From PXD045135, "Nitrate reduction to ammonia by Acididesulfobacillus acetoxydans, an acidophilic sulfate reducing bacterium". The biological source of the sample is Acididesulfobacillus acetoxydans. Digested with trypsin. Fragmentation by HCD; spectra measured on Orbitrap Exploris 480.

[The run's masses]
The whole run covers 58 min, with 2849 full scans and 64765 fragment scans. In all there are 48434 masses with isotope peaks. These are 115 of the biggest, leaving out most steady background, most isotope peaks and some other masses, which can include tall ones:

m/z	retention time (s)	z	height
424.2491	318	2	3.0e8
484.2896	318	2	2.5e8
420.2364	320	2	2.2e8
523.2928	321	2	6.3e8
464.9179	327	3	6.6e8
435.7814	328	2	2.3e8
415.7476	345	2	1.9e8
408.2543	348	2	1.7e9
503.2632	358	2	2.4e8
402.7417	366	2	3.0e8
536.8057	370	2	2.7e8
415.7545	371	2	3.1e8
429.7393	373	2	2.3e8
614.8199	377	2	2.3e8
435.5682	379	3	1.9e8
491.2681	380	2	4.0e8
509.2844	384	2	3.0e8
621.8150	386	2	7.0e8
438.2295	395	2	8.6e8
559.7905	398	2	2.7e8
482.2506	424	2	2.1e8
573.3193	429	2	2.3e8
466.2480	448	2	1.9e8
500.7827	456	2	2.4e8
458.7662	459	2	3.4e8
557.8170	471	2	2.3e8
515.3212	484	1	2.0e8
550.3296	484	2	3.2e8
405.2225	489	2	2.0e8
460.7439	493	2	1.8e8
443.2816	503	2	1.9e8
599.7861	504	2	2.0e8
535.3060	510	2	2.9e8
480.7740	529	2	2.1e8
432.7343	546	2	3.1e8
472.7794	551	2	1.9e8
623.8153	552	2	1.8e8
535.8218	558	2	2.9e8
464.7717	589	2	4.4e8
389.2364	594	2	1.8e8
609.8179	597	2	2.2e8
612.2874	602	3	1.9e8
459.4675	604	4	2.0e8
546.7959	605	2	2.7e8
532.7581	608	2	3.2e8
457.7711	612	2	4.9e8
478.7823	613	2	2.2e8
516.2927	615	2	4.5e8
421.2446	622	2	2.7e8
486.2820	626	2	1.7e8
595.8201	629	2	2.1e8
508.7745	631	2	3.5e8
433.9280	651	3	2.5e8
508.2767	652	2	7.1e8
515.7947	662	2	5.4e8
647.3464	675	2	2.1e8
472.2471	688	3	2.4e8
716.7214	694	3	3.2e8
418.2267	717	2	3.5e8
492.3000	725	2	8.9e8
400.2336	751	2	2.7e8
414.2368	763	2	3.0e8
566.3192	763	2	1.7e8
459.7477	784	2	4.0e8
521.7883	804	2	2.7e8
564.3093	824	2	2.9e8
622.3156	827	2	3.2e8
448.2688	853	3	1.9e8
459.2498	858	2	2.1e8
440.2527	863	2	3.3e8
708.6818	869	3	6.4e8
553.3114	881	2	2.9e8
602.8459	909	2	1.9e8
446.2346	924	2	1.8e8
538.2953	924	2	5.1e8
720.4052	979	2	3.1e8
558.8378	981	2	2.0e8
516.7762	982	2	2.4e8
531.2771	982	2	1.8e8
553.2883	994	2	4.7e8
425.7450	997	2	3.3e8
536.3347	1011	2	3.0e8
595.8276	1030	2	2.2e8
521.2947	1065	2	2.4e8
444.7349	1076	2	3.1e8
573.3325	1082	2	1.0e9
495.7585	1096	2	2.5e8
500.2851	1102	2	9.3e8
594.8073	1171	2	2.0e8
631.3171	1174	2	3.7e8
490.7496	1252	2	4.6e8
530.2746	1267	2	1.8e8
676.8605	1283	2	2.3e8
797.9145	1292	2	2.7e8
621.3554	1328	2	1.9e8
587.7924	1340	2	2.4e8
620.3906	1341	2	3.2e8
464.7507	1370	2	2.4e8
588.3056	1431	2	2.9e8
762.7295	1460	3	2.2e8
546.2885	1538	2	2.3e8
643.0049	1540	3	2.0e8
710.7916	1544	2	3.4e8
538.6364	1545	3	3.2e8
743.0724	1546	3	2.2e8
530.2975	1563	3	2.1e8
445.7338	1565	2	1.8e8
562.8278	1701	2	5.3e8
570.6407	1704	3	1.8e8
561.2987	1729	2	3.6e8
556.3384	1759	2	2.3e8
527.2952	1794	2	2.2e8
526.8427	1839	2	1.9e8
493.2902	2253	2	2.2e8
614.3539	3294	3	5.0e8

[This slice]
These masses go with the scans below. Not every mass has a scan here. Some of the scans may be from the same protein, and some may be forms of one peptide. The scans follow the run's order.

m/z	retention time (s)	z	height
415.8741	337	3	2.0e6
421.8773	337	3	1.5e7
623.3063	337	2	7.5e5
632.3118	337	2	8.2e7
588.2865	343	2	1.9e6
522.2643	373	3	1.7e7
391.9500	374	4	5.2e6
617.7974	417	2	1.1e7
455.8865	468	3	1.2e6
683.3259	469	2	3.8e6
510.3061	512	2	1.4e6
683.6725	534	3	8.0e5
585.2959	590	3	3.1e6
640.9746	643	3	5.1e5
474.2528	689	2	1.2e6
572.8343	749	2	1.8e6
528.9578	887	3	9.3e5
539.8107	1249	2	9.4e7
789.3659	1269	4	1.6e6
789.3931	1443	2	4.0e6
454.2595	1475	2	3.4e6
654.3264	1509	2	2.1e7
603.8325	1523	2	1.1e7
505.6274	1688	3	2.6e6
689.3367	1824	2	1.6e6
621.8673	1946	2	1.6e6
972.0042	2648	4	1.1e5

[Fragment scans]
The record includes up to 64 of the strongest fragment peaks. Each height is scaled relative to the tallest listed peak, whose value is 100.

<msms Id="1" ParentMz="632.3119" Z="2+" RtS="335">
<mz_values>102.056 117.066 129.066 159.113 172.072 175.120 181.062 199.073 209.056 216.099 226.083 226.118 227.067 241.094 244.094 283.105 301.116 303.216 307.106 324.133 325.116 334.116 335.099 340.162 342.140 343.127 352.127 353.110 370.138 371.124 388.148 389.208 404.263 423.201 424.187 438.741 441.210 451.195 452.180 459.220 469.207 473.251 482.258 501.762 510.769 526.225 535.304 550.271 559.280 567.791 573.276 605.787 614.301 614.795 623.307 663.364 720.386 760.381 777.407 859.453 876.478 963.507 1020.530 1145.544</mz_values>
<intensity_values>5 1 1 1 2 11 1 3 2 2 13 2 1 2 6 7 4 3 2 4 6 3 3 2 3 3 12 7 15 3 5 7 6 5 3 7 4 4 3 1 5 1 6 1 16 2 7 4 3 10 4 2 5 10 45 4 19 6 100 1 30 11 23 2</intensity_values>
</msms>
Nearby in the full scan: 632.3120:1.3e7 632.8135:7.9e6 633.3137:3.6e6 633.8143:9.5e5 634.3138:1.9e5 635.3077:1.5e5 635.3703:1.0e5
Candidates, best first: {"ENGSVGGQMTKR": "firm"}
Annotation:
777.407 y7
623.307 precursor-18(2+)
876.478 y8
1020.530 y10
720.386 y6
510.769 y10(2+)
370.138 b4-18
226.083 b2-18
175.120 y1
963.507 y9
567.791 y11(2+)
535.304 y4
389.208 y7(2+)
438.741 y8(2+)
283.105 b3-18
244.094 b2
760.381 y7-17
482.258 y9(2+)
404.263 y3
469.207 b5-18
388.148 b4
102.056 a1
663.364 y5
301.116 b3
371.124 b4-17
303.216 y2
559.280 y11-17(2+)
216.099 a2
526.225 b6-18
172.072 internal NG
501.762 y10-18(2+)
859.453 y8-17
227.067 b2-17
473.251 y9-18(2+)

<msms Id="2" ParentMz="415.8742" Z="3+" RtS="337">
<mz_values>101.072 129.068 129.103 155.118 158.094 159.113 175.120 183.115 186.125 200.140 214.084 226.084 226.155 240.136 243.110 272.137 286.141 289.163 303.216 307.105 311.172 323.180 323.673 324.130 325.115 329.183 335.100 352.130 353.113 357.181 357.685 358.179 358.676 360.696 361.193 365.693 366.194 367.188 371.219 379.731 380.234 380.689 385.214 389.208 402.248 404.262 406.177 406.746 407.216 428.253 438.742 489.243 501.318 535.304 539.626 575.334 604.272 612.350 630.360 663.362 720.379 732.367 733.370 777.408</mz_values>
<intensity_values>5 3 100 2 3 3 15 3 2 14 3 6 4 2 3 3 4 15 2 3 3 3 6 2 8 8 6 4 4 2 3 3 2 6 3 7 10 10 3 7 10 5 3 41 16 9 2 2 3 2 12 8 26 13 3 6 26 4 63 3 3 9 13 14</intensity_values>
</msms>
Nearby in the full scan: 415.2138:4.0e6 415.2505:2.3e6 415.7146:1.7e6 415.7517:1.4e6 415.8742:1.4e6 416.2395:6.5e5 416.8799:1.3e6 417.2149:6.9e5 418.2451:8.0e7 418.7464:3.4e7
Against scan 1, the neutral mass is about 18.01 Da lighter. Recurring here: scan 1's y2, y3, y4, y5, y6, y7, y7(2+) and y8(2+). Shifted by that mass: that scan's b2 to 226.084.
Candidates, best first: {"(-18.01)-ENGSVGGQMTKR": "fair"}
Annotation:
389.208 y7(2+)
175.120 y1
777.408 y7
535.304 y4
438.742 y8(2+)
404.262 y3
226.084 b2
360.696 y6(2+)
323.673 y5-17(2+)
101.072 immonium Q
352.130 b4-18
353.113 b4-17
243.110 internal GGQ
720.379 y6
361.193 internal MTK
158.094 y1-17
663.362 y5
323.180 y5-18(2+)
303.216 y2

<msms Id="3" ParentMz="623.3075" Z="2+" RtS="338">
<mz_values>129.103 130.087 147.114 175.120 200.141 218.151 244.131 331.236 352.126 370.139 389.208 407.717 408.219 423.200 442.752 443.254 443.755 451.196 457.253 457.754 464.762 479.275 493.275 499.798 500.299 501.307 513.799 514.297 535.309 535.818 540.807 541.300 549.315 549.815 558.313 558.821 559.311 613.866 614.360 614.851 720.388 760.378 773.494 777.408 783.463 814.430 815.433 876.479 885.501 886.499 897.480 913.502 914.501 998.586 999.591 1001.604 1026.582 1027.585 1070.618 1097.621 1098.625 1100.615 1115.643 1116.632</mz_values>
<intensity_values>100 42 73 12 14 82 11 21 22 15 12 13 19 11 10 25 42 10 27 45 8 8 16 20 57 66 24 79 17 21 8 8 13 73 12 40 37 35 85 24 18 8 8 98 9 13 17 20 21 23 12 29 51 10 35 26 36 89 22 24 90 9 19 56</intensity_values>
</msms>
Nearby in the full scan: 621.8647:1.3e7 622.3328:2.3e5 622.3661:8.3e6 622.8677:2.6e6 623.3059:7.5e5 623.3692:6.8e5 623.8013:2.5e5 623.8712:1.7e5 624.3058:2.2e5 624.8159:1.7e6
Candidates, best first: {"(-18.01)-ENGSVGGQMTKR": "speculative"}
Annotation:
777.408 y7
352.126 b4-18
876.479 y8
720.388 y6
535.309 y4
370.139 b4
389.208 y7(2+)
175.120 y1
451.196 b5-18
760.378 y7-17

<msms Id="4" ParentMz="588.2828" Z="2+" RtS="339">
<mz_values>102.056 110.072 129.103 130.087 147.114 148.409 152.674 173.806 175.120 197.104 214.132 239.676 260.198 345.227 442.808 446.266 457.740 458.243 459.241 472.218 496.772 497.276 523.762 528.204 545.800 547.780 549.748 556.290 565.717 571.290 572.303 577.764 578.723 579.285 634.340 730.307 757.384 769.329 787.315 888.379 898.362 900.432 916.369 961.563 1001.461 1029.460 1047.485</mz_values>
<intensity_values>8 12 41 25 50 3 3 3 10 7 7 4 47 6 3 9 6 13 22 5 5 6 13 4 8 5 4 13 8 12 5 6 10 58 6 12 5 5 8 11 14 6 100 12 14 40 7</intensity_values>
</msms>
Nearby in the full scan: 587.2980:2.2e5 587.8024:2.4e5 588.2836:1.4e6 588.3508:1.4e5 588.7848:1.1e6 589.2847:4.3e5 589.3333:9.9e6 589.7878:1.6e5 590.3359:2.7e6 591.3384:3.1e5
Candidates, best first: {"EEGREEGELK": "firm"}
Annotation:
916.369 b8
579.285 precursor-18(2+)
147.114 y1
260.198 y2
129.103 y1-18
1029.460 b9
130.087 y1-17
459.241 y8(2+)
1001.461 a9
898.362 b8-18
523.762 y9(2+)
730.307 b6
888.379 a8
446.266 y4
102.056 a1
214.132 internal GR
472.218 b4

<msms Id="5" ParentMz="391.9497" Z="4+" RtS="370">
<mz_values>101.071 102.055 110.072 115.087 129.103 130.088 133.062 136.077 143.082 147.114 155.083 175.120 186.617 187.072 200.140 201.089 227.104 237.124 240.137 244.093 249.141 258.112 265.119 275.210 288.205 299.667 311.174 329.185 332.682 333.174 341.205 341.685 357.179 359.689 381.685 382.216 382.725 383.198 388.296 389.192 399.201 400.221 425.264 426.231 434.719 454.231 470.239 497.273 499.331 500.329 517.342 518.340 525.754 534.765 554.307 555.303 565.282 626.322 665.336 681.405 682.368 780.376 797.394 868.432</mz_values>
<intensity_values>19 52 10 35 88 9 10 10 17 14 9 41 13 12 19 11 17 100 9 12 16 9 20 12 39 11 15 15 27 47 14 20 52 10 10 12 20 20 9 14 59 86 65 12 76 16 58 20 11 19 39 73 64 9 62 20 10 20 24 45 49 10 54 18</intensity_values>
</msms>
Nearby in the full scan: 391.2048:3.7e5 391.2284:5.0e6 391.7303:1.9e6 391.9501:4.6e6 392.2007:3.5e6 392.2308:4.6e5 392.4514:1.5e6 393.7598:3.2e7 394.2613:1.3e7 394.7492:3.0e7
Candidates, best first: {"AKEAPEAADQEHLR": "firm"}
Annotation:
400.221 b4
434.719 y7(2+)
425.264 y3
525.754 y9-18(2+)
554.307 y4
399.201 y6(2+)
470.239 y8(2+)
797.394 y6
102.055 immonium E
682.368 y5
333.174 y5-17(2+)
175.120 y1
288.205 y2
115.087 internal AA-28
332.682 y5-18(2+)
665.336 y5-17
383.198 b4-17
626.322 b6
341.685 y5(2+)
497.273 b5
101.071 immonium Q
200.140 b2
868.432 y7
227.104 internal PE
143.082 internal AA
249.141 b5(2+)
311.174 b3-18
329.185 b3
389.192 y10(3+)
187.072 internal AD
244.093 internal DQ
201.089 internal EA
110.072 immonium H
258.112 internal QE
534.765 y9(2+)
240.137 b5-18(2+)

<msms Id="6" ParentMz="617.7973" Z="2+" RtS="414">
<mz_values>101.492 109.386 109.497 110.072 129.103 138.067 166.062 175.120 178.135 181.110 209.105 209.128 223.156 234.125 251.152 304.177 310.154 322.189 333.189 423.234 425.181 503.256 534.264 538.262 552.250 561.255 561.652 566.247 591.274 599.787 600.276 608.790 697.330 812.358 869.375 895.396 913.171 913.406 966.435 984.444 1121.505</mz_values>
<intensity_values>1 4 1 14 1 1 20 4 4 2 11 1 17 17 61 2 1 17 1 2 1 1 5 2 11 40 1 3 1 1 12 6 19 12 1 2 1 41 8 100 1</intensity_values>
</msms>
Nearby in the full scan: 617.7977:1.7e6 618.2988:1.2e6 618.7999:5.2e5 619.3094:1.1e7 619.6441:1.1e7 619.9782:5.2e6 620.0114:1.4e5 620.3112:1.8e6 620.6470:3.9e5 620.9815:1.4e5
Candidates, best first: {"LHATDYSNASR": "firm"}
Annotation:
984.444 y9
251.152 b2
913.406 y8
561.255 y10(2+)
697.330 y6
322.189 b3
223.156 a2
110.072 immonium H
812.358 y7
209.105 internal HA
552.250 y10-18(2+)
966.435 y9-18
608.790 precursor-18(2+)
534.264 y5
175.120 y1
181.110 internal HA-28
538.262 b5
895.396 y8-18
423.234 b4
304.177 b3-18
425.181 internal HATD
1121.505 y10
333.189 y3
310.154 internal HAT

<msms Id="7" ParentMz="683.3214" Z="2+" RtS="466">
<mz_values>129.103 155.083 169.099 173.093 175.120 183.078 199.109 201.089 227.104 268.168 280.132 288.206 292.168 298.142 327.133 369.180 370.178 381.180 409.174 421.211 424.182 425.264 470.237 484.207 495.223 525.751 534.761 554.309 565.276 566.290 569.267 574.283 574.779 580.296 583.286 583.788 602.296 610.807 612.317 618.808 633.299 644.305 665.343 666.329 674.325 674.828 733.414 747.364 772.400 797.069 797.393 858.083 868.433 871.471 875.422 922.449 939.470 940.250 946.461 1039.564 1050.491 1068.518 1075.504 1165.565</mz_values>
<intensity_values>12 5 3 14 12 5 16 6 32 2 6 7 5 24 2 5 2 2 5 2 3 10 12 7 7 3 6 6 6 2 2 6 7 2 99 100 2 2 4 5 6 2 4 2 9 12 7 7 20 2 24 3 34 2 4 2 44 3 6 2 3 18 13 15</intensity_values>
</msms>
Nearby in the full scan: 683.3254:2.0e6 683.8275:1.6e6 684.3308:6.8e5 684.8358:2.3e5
Relative to scan 5, this peptide measures about 199.14 Da lighter. The peaks in common include that scan's y1, y2, y3, y4, y6, y7, y8(2+) and y9(2+).
Candidates, best first: {"EAPEAADQEHLR": "good"}
Annotation:
583.788 y10(2+) 13C
583.286 y10(2+)
939.470 y8
868.433 y7
227.104 internal PE
298.142 b3
797.393 y6
1068.518 y9
199.109 internal PE-28
1165.565 y10
173.093 a2
674.828 precursor-18(2+) 13C
175.120 y1
470.237 y8(2+)
425.264 y3
674.325 precursor-18(2+)
484.207 internal PEAAD
288.206 y2
574.779 y10-17(2+)
201.089 b2
554.309 y4
534.761 y9(2+)
574.283 y10-18(2+)
280.132 b3-18
409.174 b4-18
618.808 y11(2+)
183.078 b2-18
369.180 internal APEA
665.343 y5-17
525.751 y9-18(2+)
1050.491 y9-18
169.099 internal AP
569.267 b6
922.449 y8-17

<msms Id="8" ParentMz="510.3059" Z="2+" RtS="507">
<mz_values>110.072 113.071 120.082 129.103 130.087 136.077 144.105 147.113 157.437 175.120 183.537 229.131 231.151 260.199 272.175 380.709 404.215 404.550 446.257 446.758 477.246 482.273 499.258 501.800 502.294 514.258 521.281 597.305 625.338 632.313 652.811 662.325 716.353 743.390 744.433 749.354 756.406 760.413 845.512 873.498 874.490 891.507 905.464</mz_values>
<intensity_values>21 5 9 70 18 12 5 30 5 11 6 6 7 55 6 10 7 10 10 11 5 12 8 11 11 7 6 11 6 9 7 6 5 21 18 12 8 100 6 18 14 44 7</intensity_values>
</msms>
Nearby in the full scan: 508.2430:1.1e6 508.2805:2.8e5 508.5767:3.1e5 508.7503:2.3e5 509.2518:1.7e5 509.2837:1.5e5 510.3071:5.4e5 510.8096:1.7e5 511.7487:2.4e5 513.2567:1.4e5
Candidates, best first: {"KFNRVDLK": "good"}
Annotation:
760.413 b6
129.103 y1-18
260.199 y2
891.507 y7
147.113 y1
743.390 b6-17
744.433 y6
873.498 b7
130.087 y1-17
446.758 y7(2+) 13C
380.709 b6(2+)
446.257 y7(2+)
120.082 immonium F

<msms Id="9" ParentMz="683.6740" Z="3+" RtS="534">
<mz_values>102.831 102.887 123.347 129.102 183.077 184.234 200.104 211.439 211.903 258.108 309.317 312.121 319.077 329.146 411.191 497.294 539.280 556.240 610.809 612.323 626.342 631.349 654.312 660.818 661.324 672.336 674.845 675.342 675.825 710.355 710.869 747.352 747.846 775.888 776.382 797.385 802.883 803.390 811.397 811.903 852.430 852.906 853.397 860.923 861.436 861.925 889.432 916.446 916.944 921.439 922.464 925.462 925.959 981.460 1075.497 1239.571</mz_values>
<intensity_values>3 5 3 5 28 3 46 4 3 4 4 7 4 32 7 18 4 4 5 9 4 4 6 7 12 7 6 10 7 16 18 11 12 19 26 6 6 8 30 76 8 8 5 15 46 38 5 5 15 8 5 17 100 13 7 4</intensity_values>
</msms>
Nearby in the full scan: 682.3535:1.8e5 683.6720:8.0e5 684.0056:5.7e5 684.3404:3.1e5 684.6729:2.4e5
Candidates, best first: {"AQEVAMVNERPPDDGHRK": "firm"}
Annotation:
200.104 b2
329.146 b3
811.397 y14(2+)
183.077 b2-17
775.888 y13(2+)
497.294 y4
925.462 y16(2+)
710.355 y12(2+)
916.944 y16-17(2+)
860.923 y15(2+)
612.323 y5
852.430 y15-17(2+)
803.390 y14-17(2+) 13C
921.439 y8
411.191 b4-17
312.121 b3-17
660.818 y11(2+)
802.883 y14-17(2+)
129.102 y1-18
916.446 y16-18(2+)
539.280 y9(2+)

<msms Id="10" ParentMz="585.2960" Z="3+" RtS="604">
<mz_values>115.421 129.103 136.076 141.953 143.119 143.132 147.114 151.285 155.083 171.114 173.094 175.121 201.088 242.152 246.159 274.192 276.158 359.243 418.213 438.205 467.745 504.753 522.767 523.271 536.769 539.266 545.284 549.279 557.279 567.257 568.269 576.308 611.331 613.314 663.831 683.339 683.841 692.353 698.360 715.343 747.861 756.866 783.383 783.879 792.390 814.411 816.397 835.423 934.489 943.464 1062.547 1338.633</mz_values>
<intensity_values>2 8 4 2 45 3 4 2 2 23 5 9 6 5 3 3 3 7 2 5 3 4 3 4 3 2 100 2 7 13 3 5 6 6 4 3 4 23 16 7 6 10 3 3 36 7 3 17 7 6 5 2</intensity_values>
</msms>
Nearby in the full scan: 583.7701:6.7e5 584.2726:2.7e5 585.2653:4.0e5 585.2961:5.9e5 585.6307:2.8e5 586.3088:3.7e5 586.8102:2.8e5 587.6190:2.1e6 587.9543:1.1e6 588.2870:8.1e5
Candidates, best first: {"AVAEGTYQVHSHDIAR": "firm"}
Annotation:
143.119 a2
792.390 y14(2+)
171.114 b2
692.353 y12(2+)
835.423 y7
698.360 y6
756.866 y13(2+)
175.121 y1
359.243 y3
934.489 y8
201.088 internal AE
613.314 y10(2+)
747.861 y13-18(2+)
611.331 y5
1062.547 y9
173.094 internal AE-28
242.152 b3
663.831 y11(2+)
523.271 y9-17(2+)
136.076 immonium Y
683.841 y12-17(2+)
783.879 y14-17(2+)
246.159 y2
522.767 y9-18(2+)
783.383 y14-18(2+)
467.745 y8(2+)
683.339 y12-18(2+)
418.213 y7(2+)

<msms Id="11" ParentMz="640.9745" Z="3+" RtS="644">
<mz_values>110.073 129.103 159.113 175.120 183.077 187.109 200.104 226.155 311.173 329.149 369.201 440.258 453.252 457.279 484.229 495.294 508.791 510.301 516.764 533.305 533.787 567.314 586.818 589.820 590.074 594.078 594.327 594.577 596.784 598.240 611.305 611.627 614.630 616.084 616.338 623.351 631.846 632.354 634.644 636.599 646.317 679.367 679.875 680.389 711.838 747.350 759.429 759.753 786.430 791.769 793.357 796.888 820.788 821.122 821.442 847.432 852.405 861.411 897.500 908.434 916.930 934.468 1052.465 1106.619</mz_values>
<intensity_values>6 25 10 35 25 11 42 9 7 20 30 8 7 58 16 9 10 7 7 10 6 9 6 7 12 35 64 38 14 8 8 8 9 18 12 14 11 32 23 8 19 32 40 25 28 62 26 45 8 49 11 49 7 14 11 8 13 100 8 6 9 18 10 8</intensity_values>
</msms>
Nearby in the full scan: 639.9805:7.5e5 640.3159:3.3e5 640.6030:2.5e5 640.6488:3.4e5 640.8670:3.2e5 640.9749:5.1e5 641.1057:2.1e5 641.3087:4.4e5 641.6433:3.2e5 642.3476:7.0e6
Relative to scan 9, this peptide measures about 128.10 Da lighter. The peaks in common include scan 9's b2 and b3. Moved by the same mass, divided by the ion's charge: that scan's y4 to 369.201 (y3 here), y5 to 484.229 (y4 here), y8 to 793.357 (y7 here), y11(2+) to 596.784 (y10(2+) here), y12(2+) to 646.317 (y11(2+) here).
Candidates, best first: {"AQEVAMVNERPPDDGHR": "firm"}
Annotation:
861.411 y15(2+)
747.350 y13(2+)
796.888 y14(2+)
200.104 b2
175.120 y1
369.201 y3
711.838 y12(2+)
183.077 b2-17
329.149 b3
646.317 y11(2+)
484.229 y4
596.784 y10(2+)
852.405 y15-18(2+)
793.357 y7
916.930 y16-17(2+)
110.073 immonium H

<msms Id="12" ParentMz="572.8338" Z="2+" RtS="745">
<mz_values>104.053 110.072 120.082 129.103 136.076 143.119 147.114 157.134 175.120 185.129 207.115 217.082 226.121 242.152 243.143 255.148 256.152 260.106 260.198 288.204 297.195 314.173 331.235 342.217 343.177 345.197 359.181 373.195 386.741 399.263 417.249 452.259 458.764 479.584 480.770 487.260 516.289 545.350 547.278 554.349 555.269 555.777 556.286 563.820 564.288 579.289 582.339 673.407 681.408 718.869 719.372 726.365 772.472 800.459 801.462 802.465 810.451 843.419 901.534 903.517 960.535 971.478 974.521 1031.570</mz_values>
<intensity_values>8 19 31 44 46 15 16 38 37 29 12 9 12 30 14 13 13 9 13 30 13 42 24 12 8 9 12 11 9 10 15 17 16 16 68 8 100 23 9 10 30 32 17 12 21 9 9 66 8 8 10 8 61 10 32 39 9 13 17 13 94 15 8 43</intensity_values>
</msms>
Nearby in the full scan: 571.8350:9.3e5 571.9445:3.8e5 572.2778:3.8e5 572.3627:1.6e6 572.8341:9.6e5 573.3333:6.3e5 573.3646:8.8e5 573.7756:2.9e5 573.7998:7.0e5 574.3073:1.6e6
Candidates, best first: {"IAGMVQKELR": "firm"}
Annotation:
516.289 y9(2+)
960.535 y8
480.770 y8(2+)
673.407 y5
772.472 y6
1031.570 y9
157.134 a2
175.120 y1
242.152 b3
288.204 y2
185.129 b2
545.350 y4
452.259 y7(2+)
417.249 y3
903.517 y7
563.820 precursor-18(2+)
373.195 b4
260.106 internal AGM
386.741 y6(2+)
345.197 a4
104.053 immonium M

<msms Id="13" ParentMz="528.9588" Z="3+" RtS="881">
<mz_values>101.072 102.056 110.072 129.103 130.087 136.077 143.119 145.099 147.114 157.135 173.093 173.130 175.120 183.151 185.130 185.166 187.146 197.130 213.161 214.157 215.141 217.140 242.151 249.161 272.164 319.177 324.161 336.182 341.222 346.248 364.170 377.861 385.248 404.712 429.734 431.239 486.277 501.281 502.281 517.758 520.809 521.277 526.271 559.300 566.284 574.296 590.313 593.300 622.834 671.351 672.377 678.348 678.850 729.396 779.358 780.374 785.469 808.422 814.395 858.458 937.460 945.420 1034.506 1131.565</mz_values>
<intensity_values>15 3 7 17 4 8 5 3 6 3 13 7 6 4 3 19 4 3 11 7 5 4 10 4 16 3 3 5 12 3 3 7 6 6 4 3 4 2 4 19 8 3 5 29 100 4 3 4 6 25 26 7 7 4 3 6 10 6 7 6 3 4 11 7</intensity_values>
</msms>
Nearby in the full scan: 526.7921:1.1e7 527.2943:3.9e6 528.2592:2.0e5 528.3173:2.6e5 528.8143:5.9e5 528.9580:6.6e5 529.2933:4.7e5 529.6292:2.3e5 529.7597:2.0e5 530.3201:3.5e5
Candidates, best first: {"VLQLPPEHPGSSAPR": "firm"}
Annotation:
566.284 y11(2+)
671.351 y7
185.166 a2
517.758 y10(2+)
101.072 immonium Q
341.222 b3
1034.506 y10
213.161 b2
242.151 internal LQ
678.850 y13-17(2+) 13C
1131.565 y11
214.157 internal LQ-28
110.072 immonium H
678.348 y13-17(2+)
404.712 y8(2+)
622.834 y12(2+)
808.422 y8
175.120 y1
336.182 y7(2+)
574.296 y6
102.056 immonium E
937.460 y9
324.161 internal PPE
Probably co-isolated: TAVILGAGGAAR [z=2] - b2 173.093, b3 272.164, b4 385.248, y5 431.239, y6 502.281, y7 559.300, y9 785.469

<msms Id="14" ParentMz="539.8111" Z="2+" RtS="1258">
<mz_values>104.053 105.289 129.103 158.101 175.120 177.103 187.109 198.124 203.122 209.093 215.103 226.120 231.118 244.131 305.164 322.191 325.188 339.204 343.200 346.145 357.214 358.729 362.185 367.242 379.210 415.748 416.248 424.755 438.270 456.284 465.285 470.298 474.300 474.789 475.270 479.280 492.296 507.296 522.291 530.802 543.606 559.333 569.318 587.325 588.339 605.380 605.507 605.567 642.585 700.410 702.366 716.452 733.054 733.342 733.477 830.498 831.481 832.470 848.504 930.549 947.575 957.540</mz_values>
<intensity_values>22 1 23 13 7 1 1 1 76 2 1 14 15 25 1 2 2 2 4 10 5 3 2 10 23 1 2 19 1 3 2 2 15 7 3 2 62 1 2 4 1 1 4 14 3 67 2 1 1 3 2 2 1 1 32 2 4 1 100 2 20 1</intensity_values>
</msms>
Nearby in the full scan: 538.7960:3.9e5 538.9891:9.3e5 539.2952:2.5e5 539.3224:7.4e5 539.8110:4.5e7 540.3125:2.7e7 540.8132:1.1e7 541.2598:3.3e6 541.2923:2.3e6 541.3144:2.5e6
Candidates, best first: {"MVDKIIGFR": "firm"}
Annotation:
848.504 y7
203.122 a2
605.380 y5
492.296 y4
733.477 y6
244.131 internal DK
379.210 y3
104.053 immonium M
947.575 y8
424.755 y7(2+)
231.118 b2
587.325 b5
367.242 y6(2+)
346.145 b3
175.120 y1
357.214 internal DKI
831.481 y7-17
530.802 precursor-18(2+)
343.200 internal VDK
569.318 b5-18
456.284 internal VDKI
358.729 y6-17(2+)
475.270 y4-17
700.410 b6
716.452 y6-17
470.298 internal DKII
362.185 y3-17
830.498 y7-18
465.285 y8-18(2+)
930.549 y8-17
322.191 y2
215.103 internal VD
415.748 y7-18(2+)
559.333 a5
305.164 y2-17
187.109 internal VD-28

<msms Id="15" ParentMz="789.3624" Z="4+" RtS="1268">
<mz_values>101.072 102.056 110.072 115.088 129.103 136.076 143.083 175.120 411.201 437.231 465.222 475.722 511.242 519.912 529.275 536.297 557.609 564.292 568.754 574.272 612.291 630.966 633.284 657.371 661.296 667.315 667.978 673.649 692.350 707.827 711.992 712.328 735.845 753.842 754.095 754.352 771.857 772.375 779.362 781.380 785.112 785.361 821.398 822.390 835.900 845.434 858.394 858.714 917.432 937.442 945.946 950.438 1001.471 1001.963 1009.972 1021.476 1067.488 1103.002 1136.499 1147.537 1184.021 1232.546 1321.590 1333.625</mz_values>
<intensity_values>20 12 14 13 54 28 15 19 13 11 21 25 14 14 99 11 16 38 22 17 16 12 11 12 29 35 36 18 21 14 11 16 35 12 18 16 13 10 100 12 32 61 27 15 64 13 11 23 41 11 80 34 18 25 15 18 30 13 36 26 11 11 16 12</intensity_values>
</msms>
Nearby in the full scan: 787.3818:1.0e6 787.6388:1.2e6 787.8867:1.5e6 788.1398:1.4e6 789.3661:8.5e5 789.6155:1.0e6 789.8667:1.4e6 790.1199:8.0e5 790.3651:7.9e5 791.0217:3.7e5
Candidates, best first: {"AAGQHVQEEADQGYISHWGMNGMKPQER": "firm"}
Annotation:
779.362 y13(2+)
529.275 y4
945.946 y16(2+)
835.900 y14(2+)
785.361 precursor-17(4+) 13C
917.432 y15(2+)
564.292 b6
1136.499 b11
667.315 y11(2+)
735.845 y12(2+)
950.438 b9
785.112 precursor-17(4+)
1067.488 y18(2+)
661.296 b13(2+)
136.076 immonium Y
821.398 b8
1147.537 y10
475.722 b9(2+)
568.754 b11(2+)
692.350 b7
465.222 b5
101.072 immonium Q
175.120 y1
1001.471 y17-17(2+)
1021.476 b10
673.649 y17(3+)
754.095 y26(4+) 13C
574.272 y10(2+)
712.328 y18(3+) 13C
1321.590 b13
754.352 y26(4+) 13C2
557.609 y14(3+)
1009.972 y17(2+)
143.083 b2
519.912 y13(3+)
511.242 b10(2+)
110.072 immonium H
845.434 y7
115.088 a2
1103.002 y19(2+)
411.201 b8(2+)
657.371 y5
753.842 y26(4+)
630.966 y16(3+)
102.056 immonium E
1333.625 y11
937.442 y16-17(2+)
437.231 a5
536.297 a6
711.992 y18(3+)
1184.021 b22(2+)

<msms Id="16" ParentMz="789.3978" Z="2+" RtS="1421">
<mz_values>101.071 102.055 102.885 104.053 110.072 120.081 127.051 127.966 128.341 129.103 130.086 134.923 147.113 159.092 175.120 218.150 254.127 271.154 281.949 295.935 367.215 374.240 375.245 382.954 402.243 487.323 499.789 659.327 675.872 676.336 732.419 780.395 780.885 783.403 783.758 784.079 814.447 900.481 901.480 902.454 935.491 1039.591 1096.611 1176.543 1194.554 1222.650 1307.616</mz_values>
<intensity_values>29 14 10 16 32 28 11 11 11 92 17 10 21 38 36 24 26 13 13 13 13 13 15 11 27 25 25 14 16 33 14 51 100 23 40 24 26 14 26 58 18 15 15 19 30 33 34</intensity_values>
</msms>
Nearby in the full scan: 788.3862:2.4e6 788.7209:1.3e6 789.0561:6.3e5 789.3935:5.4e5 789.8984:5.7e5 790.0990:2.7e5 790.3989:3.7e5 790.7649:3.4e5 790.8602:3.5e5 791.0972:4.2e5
Candidates, best first: {"NRLYEGWQEAVGR": "good"}
Annotation:
780.885 precursor-17(2+)
902.454 y8
780.395 precursor-18(2+)
159.092 immonium W
175.120 y1
1307.616 y11
676.336 b5
1194.554 y10
101.071 immonium Q
402.243 y4
254.127 b2-17
1176.543 b9
659.327 b5-17
102.055 immonium E
367.215 b3-17
271.154 b2

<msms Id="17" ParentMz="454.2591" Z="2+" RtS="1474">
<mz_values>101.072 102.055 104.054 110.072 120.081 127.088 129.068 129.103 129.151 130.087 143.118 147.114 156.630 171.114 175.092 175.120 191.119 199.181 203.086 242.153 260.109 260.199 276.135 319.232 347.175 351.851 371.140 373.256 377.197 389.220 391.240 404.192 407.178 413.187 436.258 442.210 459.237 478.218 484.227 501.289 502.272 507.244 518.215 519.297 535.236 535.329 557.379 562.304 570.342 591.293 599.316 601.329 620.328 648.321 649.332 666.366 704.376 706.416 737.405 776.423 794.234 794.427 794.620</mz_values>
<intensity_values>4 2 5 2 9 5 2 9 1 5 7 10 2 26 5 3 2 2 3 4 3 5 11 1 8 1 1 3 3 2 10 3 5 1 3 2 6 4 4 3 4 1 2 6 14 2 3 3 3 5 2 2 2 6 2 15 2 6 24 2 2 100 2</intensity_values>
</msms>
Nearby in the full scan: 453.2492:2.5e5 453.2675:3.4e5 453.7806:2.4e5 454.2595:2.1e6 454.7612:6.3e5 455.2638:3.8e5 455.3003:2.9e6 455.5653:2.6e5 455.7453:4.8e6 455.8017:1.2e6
Candidates, best first: {"IGAFQMIK": "firm"}
Annotation:
794.427 y7
171.114 b2
737.405 y6
666.366 y5
276.135 internal FQ
391.240 y3
147.114 y1
129.103 y1-18
120.081 immonium F
347.175 internal AFQ
143.118 a2
519.297 y4
648.321 b6
260.199 y2
407.178 internal FQM
104.054 immonium M
130.087 y1-17
101.072 immonium Q
502.272 y4-17
242.153 b3
478.218 internal AFQM
501.289 y4-18
404.192 internal GAFQ
260.109 internal QM
620.328 a6
389.220 b4
129.068 internal GA

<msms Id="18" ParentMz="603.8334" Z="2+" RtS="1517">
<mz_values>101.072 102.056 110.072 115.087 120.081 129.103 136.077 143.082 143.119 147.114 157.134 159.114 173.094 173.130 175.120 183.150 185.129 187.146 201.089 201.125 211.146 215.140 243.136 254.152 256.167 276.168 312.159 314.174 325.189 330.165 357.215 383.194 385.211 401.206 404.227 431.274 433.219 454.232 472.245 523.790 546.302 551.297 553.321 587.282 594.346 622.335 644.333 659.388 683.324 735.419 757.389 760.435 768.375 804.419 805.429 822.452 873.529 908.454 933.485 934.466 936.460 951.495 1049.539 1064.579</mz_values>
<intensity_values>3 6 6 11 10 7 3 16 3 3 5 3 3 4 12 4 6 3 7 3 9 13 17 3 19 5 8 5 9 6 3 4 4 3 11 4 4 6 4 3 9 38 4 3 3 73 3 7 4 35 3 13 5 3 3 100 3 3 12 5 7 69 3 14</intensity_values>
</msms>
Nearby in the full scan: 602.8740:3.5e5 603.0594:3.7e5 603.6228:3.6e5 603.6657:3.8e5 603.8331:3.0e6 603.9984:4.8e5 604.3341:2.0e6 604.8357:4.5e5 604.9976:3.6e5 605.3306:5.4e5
Candidates, best first: {"AALESLAFQTR": "firm"}
Annotation:
822.452 y7
622.335 y5
951.495 y8
551.297 y4
735.419 y6
256.167 b3
243.136 internal LE
143.082 b2
1064.579 y9
215.140 internal LE-28
175.120 y1
933.485 y8-18
115.087 a2
404.227 y3
120.081 immonium F
454.232 b5-18
185.129 internal AL
102.056 immonium E
276.168 y2
157.134 internal AL-28
314.174 internal ALE
934.466 y8-17
173.130 internal SL-28
385.211 b4
472.245 b5
805.429 y7-17
523.790 y9-18(2+)
357.215 a4
401.206 internal ALES
101.072 immonium Q
201.125 internal SL

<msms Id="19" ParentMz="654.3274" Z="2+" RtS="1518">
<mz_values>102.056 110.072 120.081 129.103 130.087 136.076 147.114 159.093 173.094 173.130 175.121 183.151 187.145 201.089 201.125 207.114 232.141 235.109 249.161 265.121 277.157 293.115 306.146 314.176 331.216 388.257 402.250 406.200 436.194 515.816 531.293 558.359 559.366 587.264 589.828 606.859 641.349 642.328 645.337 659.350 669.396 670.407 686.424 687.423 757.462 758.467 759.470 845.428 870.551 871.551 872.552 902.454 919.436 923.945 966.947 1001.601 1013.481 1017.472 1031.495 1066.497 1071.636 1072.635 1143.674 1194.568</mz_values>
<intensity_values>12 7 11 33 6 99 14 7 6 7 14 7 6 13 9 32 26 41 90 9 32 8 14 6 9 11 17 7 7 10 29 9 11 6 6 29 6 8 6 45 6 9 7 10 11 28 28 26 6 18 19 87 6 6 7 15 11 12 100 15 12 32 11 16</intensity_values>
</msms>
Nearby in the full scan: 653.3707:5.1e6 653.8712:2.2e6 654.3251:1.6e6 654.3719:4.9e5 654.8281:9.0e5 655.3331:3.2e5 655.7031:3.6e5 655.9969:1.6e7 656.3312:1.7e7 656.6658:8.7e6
Relative to scan 16, the neutral mass is about 270.14 Da lighter. Recurring here: scan 16's y1, y4, y8 and y10. Moved by the same mass: that scan's b5 to 406.200 (b3 here).
Candidates, best first: {"LYEGWQEAVGR": "firm"}
Annotation:
1031.495 y9
136.076 immonium Y
249.161 a2
902.454 y8
659.350 y6
277.157 b2
531.293 y5
232.141 y2
845.428 y7
402.250 y4
1194.568 y10
175.121 y1
201.089 internal EA
102.056 immonium E
1013.481 y9-18
265.121 internal YE-28
331.216 y3
642.328 y6-17
293.115 internal YE
159.093 immonium W
406.200 b3
641.349 y6-18
173.094 internal EA-28
Probably co-isolated: YAAELAQGIGAIK [z=2] - y1 147.114, b2 235.109, b3 306.146, y4 388.257, y7 686.424, y8 757.462, y9 870.551

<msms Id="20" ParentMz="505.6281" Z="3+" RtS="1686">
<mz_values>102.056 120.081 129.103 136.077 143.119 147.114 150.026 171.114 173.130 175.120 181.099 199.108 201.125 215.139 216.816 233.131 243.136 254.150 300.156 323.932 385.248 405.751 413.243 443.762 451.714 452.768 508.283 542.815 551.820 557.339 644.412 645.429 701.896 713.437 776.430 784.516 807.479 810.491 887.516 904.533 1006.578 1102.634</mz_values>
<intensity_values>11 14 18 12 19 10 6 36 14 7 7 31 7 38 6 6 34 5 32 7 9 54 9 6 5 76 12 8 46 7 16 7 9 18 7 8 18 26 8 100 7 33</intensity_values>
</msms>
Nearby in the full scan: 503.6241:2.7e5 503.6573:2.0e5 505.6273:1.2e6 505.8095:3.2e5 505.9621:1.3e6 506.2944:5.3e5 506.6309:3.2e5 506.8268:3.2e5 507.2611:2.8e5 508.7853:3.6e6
Candidates, best first: {"IEGIPTPYLDRLK": "firm"}
Annotation:
904.533 y7
452.768 y7(2+)
551.820 y9(2+)
215.139 a2
171.114 internal GI
243.136 b2
1102.634 y9
300.156 b3
199.108 internal PT
143.119 internal GI-28
129.103 y1-18
807.479 y6
644.412 y5
136.077 immonium Y
102.056 immonium E
147.114 y1
413.243 b4
385.248 a4
542.815 y9-18(2+)
181.099 internal PT-18
443.762 y7-18(2+)

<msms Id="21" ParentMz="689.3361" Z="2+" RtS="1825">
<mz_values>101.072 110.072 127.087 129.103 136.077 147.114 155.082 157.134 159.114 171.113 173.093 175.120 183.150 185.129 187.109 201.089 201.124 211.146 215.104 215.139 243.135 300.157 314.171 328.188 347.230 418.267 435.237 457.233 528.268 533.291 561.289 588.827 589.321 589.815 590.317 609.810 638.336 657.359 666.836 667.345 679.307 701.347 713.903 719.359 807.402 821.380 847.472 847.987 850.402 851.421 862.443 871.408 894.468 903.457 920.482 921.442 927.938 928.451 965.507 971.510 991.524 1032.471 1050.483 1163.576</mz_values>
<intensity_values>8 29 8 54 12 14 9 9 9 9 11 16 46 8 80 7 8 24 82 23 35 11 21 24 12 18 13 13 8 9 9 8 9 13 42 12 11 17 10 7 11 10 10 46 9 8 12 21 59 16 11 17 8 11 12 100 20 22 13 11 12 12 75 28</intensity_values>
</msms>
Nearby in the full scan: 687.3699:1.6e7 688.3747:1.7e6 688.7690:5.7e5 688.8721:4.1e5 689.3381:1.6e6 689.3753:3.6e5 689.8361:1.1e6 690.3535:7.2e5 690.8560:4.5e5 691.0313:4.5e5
Candidates, best first: {"DVLEAMEGDASLK": "firm"}
Annotation:
921.442 y9
215.104 b2
187.109 a2
1050.483 y10
850.402 y8
129.103 y1-18
719.359 y7
590.317 y6
243.135 internal LE
1163.576 y11
328.188 b3
215.139 internal LE-28
314.171 internal LEA
418.267 y4
147.114 y1
457.233 b4
1032.471 y10-18
347.230 y3
173.093 internal EA-28
701.347 y7-18
533.291 y5
201.124 internal SL
528.268 b5
201.089 internal EA

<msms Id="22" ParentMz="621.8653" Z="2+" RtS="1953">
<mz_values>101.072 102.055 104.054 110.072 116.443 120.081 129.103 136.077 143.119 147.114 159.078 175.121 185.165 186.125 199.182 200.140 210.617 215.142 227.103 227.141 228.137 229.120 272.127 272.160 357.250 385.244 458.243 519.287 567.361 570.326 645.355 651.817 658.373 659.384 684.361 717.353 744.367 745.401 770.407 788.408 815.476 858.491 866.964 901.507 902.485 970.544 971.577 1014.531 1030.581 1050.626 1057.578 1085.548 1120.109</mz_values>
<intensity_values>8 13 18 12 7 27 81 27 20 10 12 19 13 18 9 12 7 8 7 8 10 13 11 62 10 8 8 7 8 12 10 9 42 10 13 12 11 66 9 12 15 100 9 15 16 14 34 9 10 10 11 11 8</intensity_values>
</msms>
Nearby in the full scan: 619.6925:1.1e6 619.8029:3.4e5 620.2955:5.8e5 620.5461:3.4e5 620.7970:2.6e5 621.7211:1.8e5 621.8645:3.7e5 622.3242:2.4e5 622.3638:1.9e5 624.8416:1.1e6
Candidates, best first: {"TGLILSPTVWR": "firm"}
Annotation:
858.491 y7
745.401 y6
272.160 b3
658.373 y5
971.577 y8
175.121 y1
159.078 b2
357.250 a4
385.244 b4
567.361 b6-18

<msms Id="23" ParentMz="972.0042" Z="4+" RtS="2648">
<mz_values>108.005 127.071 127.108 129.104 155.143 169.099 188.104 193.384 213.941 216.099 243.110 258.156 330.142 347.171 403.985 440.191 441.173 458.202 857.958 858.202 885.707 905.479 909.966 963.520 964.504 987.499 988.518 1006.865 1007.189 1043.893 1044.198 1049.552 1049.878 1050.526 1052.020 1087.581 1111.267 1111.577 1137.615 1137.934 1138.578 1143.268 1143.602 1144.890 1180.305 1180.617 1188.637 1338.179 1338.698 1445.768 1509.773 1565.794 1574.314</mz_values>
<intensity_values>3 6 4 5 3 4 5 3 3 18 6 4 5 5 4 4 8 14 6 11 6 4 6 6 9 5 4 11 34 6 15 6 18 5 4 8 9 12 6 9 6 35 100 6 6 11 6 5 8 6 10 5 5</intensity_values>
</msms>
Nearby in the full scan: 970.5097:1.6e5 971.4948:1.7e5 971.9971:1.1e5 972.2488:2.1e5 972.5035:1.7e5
Candidates, best first: {"NTNQPALQGASQALDQFKYEIANQLGVQLGGDRPSR": "good"}
Annotation:
1143.602 y32(3+) 13C
1143.268 y32(3+)
216.099 b2
1049.878 y29(3+) 13C
458.202 b4
1006.865 y28(3+)
1509.773 y28(2+)
441.173 b4-17
1445.768 y26(2+)
1188.637 y21(2+)
1049.552 y29(3+)
330.142 b3
1338.179 y24(2+)
188.104 a2
905.479 y17(2+)
440.191 b4-18
258.156 y4(2+)

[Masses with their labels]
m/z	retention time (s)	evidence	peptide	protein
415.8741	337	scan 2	(-18.01)-ENGSVGGQMTKR (uncertain)	Small, acid-soluble spore proteins, alpha/beta type (A0A8S0WPA8), if the peptide is right
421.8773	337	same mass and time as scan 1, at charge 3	ENGSVGGQMTKR	Small, acid-soluble spore proteins, alpha/beta type (A0A8S0WPA8)
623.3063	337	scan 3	(-18.01)-ENGSVGGQMTKR (only a guess)	Small, acid-soluble spore proteins, alpha/beta type (A0A8S0WPA8), if the peptide is right
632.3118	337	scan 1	ENGSVGGQMTKR	Small, acid-soluble spore proteins, alpha/beta type (A0A8S0WPA8)
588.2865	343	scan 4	EEGREEGELK	PD-(D/E)XK nuclease family transposase (A0A8S0W5I3)
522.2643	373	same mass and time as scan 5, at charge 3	AKEAPEAADQEHLR	Anti-sigma-28 factor, FlgM (A0A8S0X1K0)
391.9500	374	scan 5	AKEAPEAADQEHLR	Anti-sigma-28 factor, FlgM (A0A8S0X1K0)
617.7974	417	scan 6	LHATDYSNASR	glpK
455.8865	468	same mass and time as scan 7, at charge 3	EAPEAADQEHLR	Anti-sigma-28 factor, FlgM (A0A8S0X1K0)
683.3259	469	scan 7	EAPEAADQEHLR	Anti-sigma-28 factor, FlgM (A0A8S0X1K0)
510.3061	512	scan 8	KFNRVDLK	PD-(D/E)XK nuclease family transposase (A0A8S0W5I3)
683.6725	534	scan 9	AQEVAMVNERPPDDGHRK	Cysteine-rich secretory protein family (A0A8S0Y2M1)
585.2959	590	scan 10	AVAEGTYQVHSHDIAR	Anti-sigma-28 factor, FlgM (A0A8S0X1K0)
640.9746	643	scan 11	AQEVAMVNERPPDDGHR	Cysteine-rich secretory protein family (A0A8S0Y2M1)
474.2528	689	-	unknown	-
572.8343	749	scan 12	IAGMVQKELR	glpK
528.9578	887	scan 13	VLQLPPEHPGSSAPR	Cysteine-rich secretory protein family (A0A8S0Y2M1)
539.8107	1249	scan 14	MVDKIIGFR	Thioredoxin (A0A8S0WP64)
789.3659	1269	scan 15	AAGQHVQEEADQGYISHWGMNGMKPQER	Cysteine-rich secretory protein family (A0A8S0Y2M1)
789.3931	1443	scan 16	NRLYEGWQEAVGR	glpK
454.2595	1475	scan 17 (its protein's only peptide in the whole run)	IGAFQMIK	Acyl-CoA dehydrogenase/oxidase C-terminal (A0A8S0WFP2) (rests on one peptide)
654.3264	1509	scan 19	LYEGWQEAVGR	glpK
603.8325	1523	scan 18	AALESLAFQTR	glpK
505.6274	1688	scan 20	IEGIPTPYLDRLK	Anti-sigma-28 factor, FlgM (A0A8S0X1K0)
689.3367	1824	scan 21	DVLEAMEGDASLK	glpK
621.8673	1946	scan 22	TGLILSPTVWR	4Fe-4S ferredoxin iron-sulfur binding domain protein (A0A8S0XXX1)
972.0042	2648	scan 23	NTNQPALQGASQALDQFKYEIANQLGVQLGGDRPSR	Small, acid-soluble spore proteins, alpha/beta type (A0A8S0WPA8)

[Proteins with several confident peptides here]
- Scans 1 and 23: 2 peptides of Small, acid-soluble spore proteins, alpha/beta type (DEACI_2463, A0A8S0WPA8). These scans cover residues 6-53 of its 68 residues. Scans 2 and 3 may belong here too.
- Scans 4 and 8: 2 peptides of PD-(D/E)XK nuclease family transposase (DEACI_2070, A0A8S0W5I3). These scans cover residues 56-63 and 249-258 of its 295 residues.
- Scans 5, 7, 10 and 20: 4 peptides of Anti-sigma-28 factor, FlgM (DEACI_2047, A0A8S0X1K0). These scans cover residues 3-15, 50-63 and 68-83 of its 88 residues.
- Scans 6, 12, 16, 18, 19 and 21: 6 peptides of Glycerol kinase (glpK, A0A8S0WKX7). These scans cover residues 27-36, 178-188, 378-401 and 479-491 of its 501 residues.
- Scans 9, 11, 13 and 15: 4 peptides of Cysteine-rich secretory protein family (DEACI_1628, A0A8S0Y2M1). These scans cover residues 46-60, 112-139 and 177-194 of its 357 residues.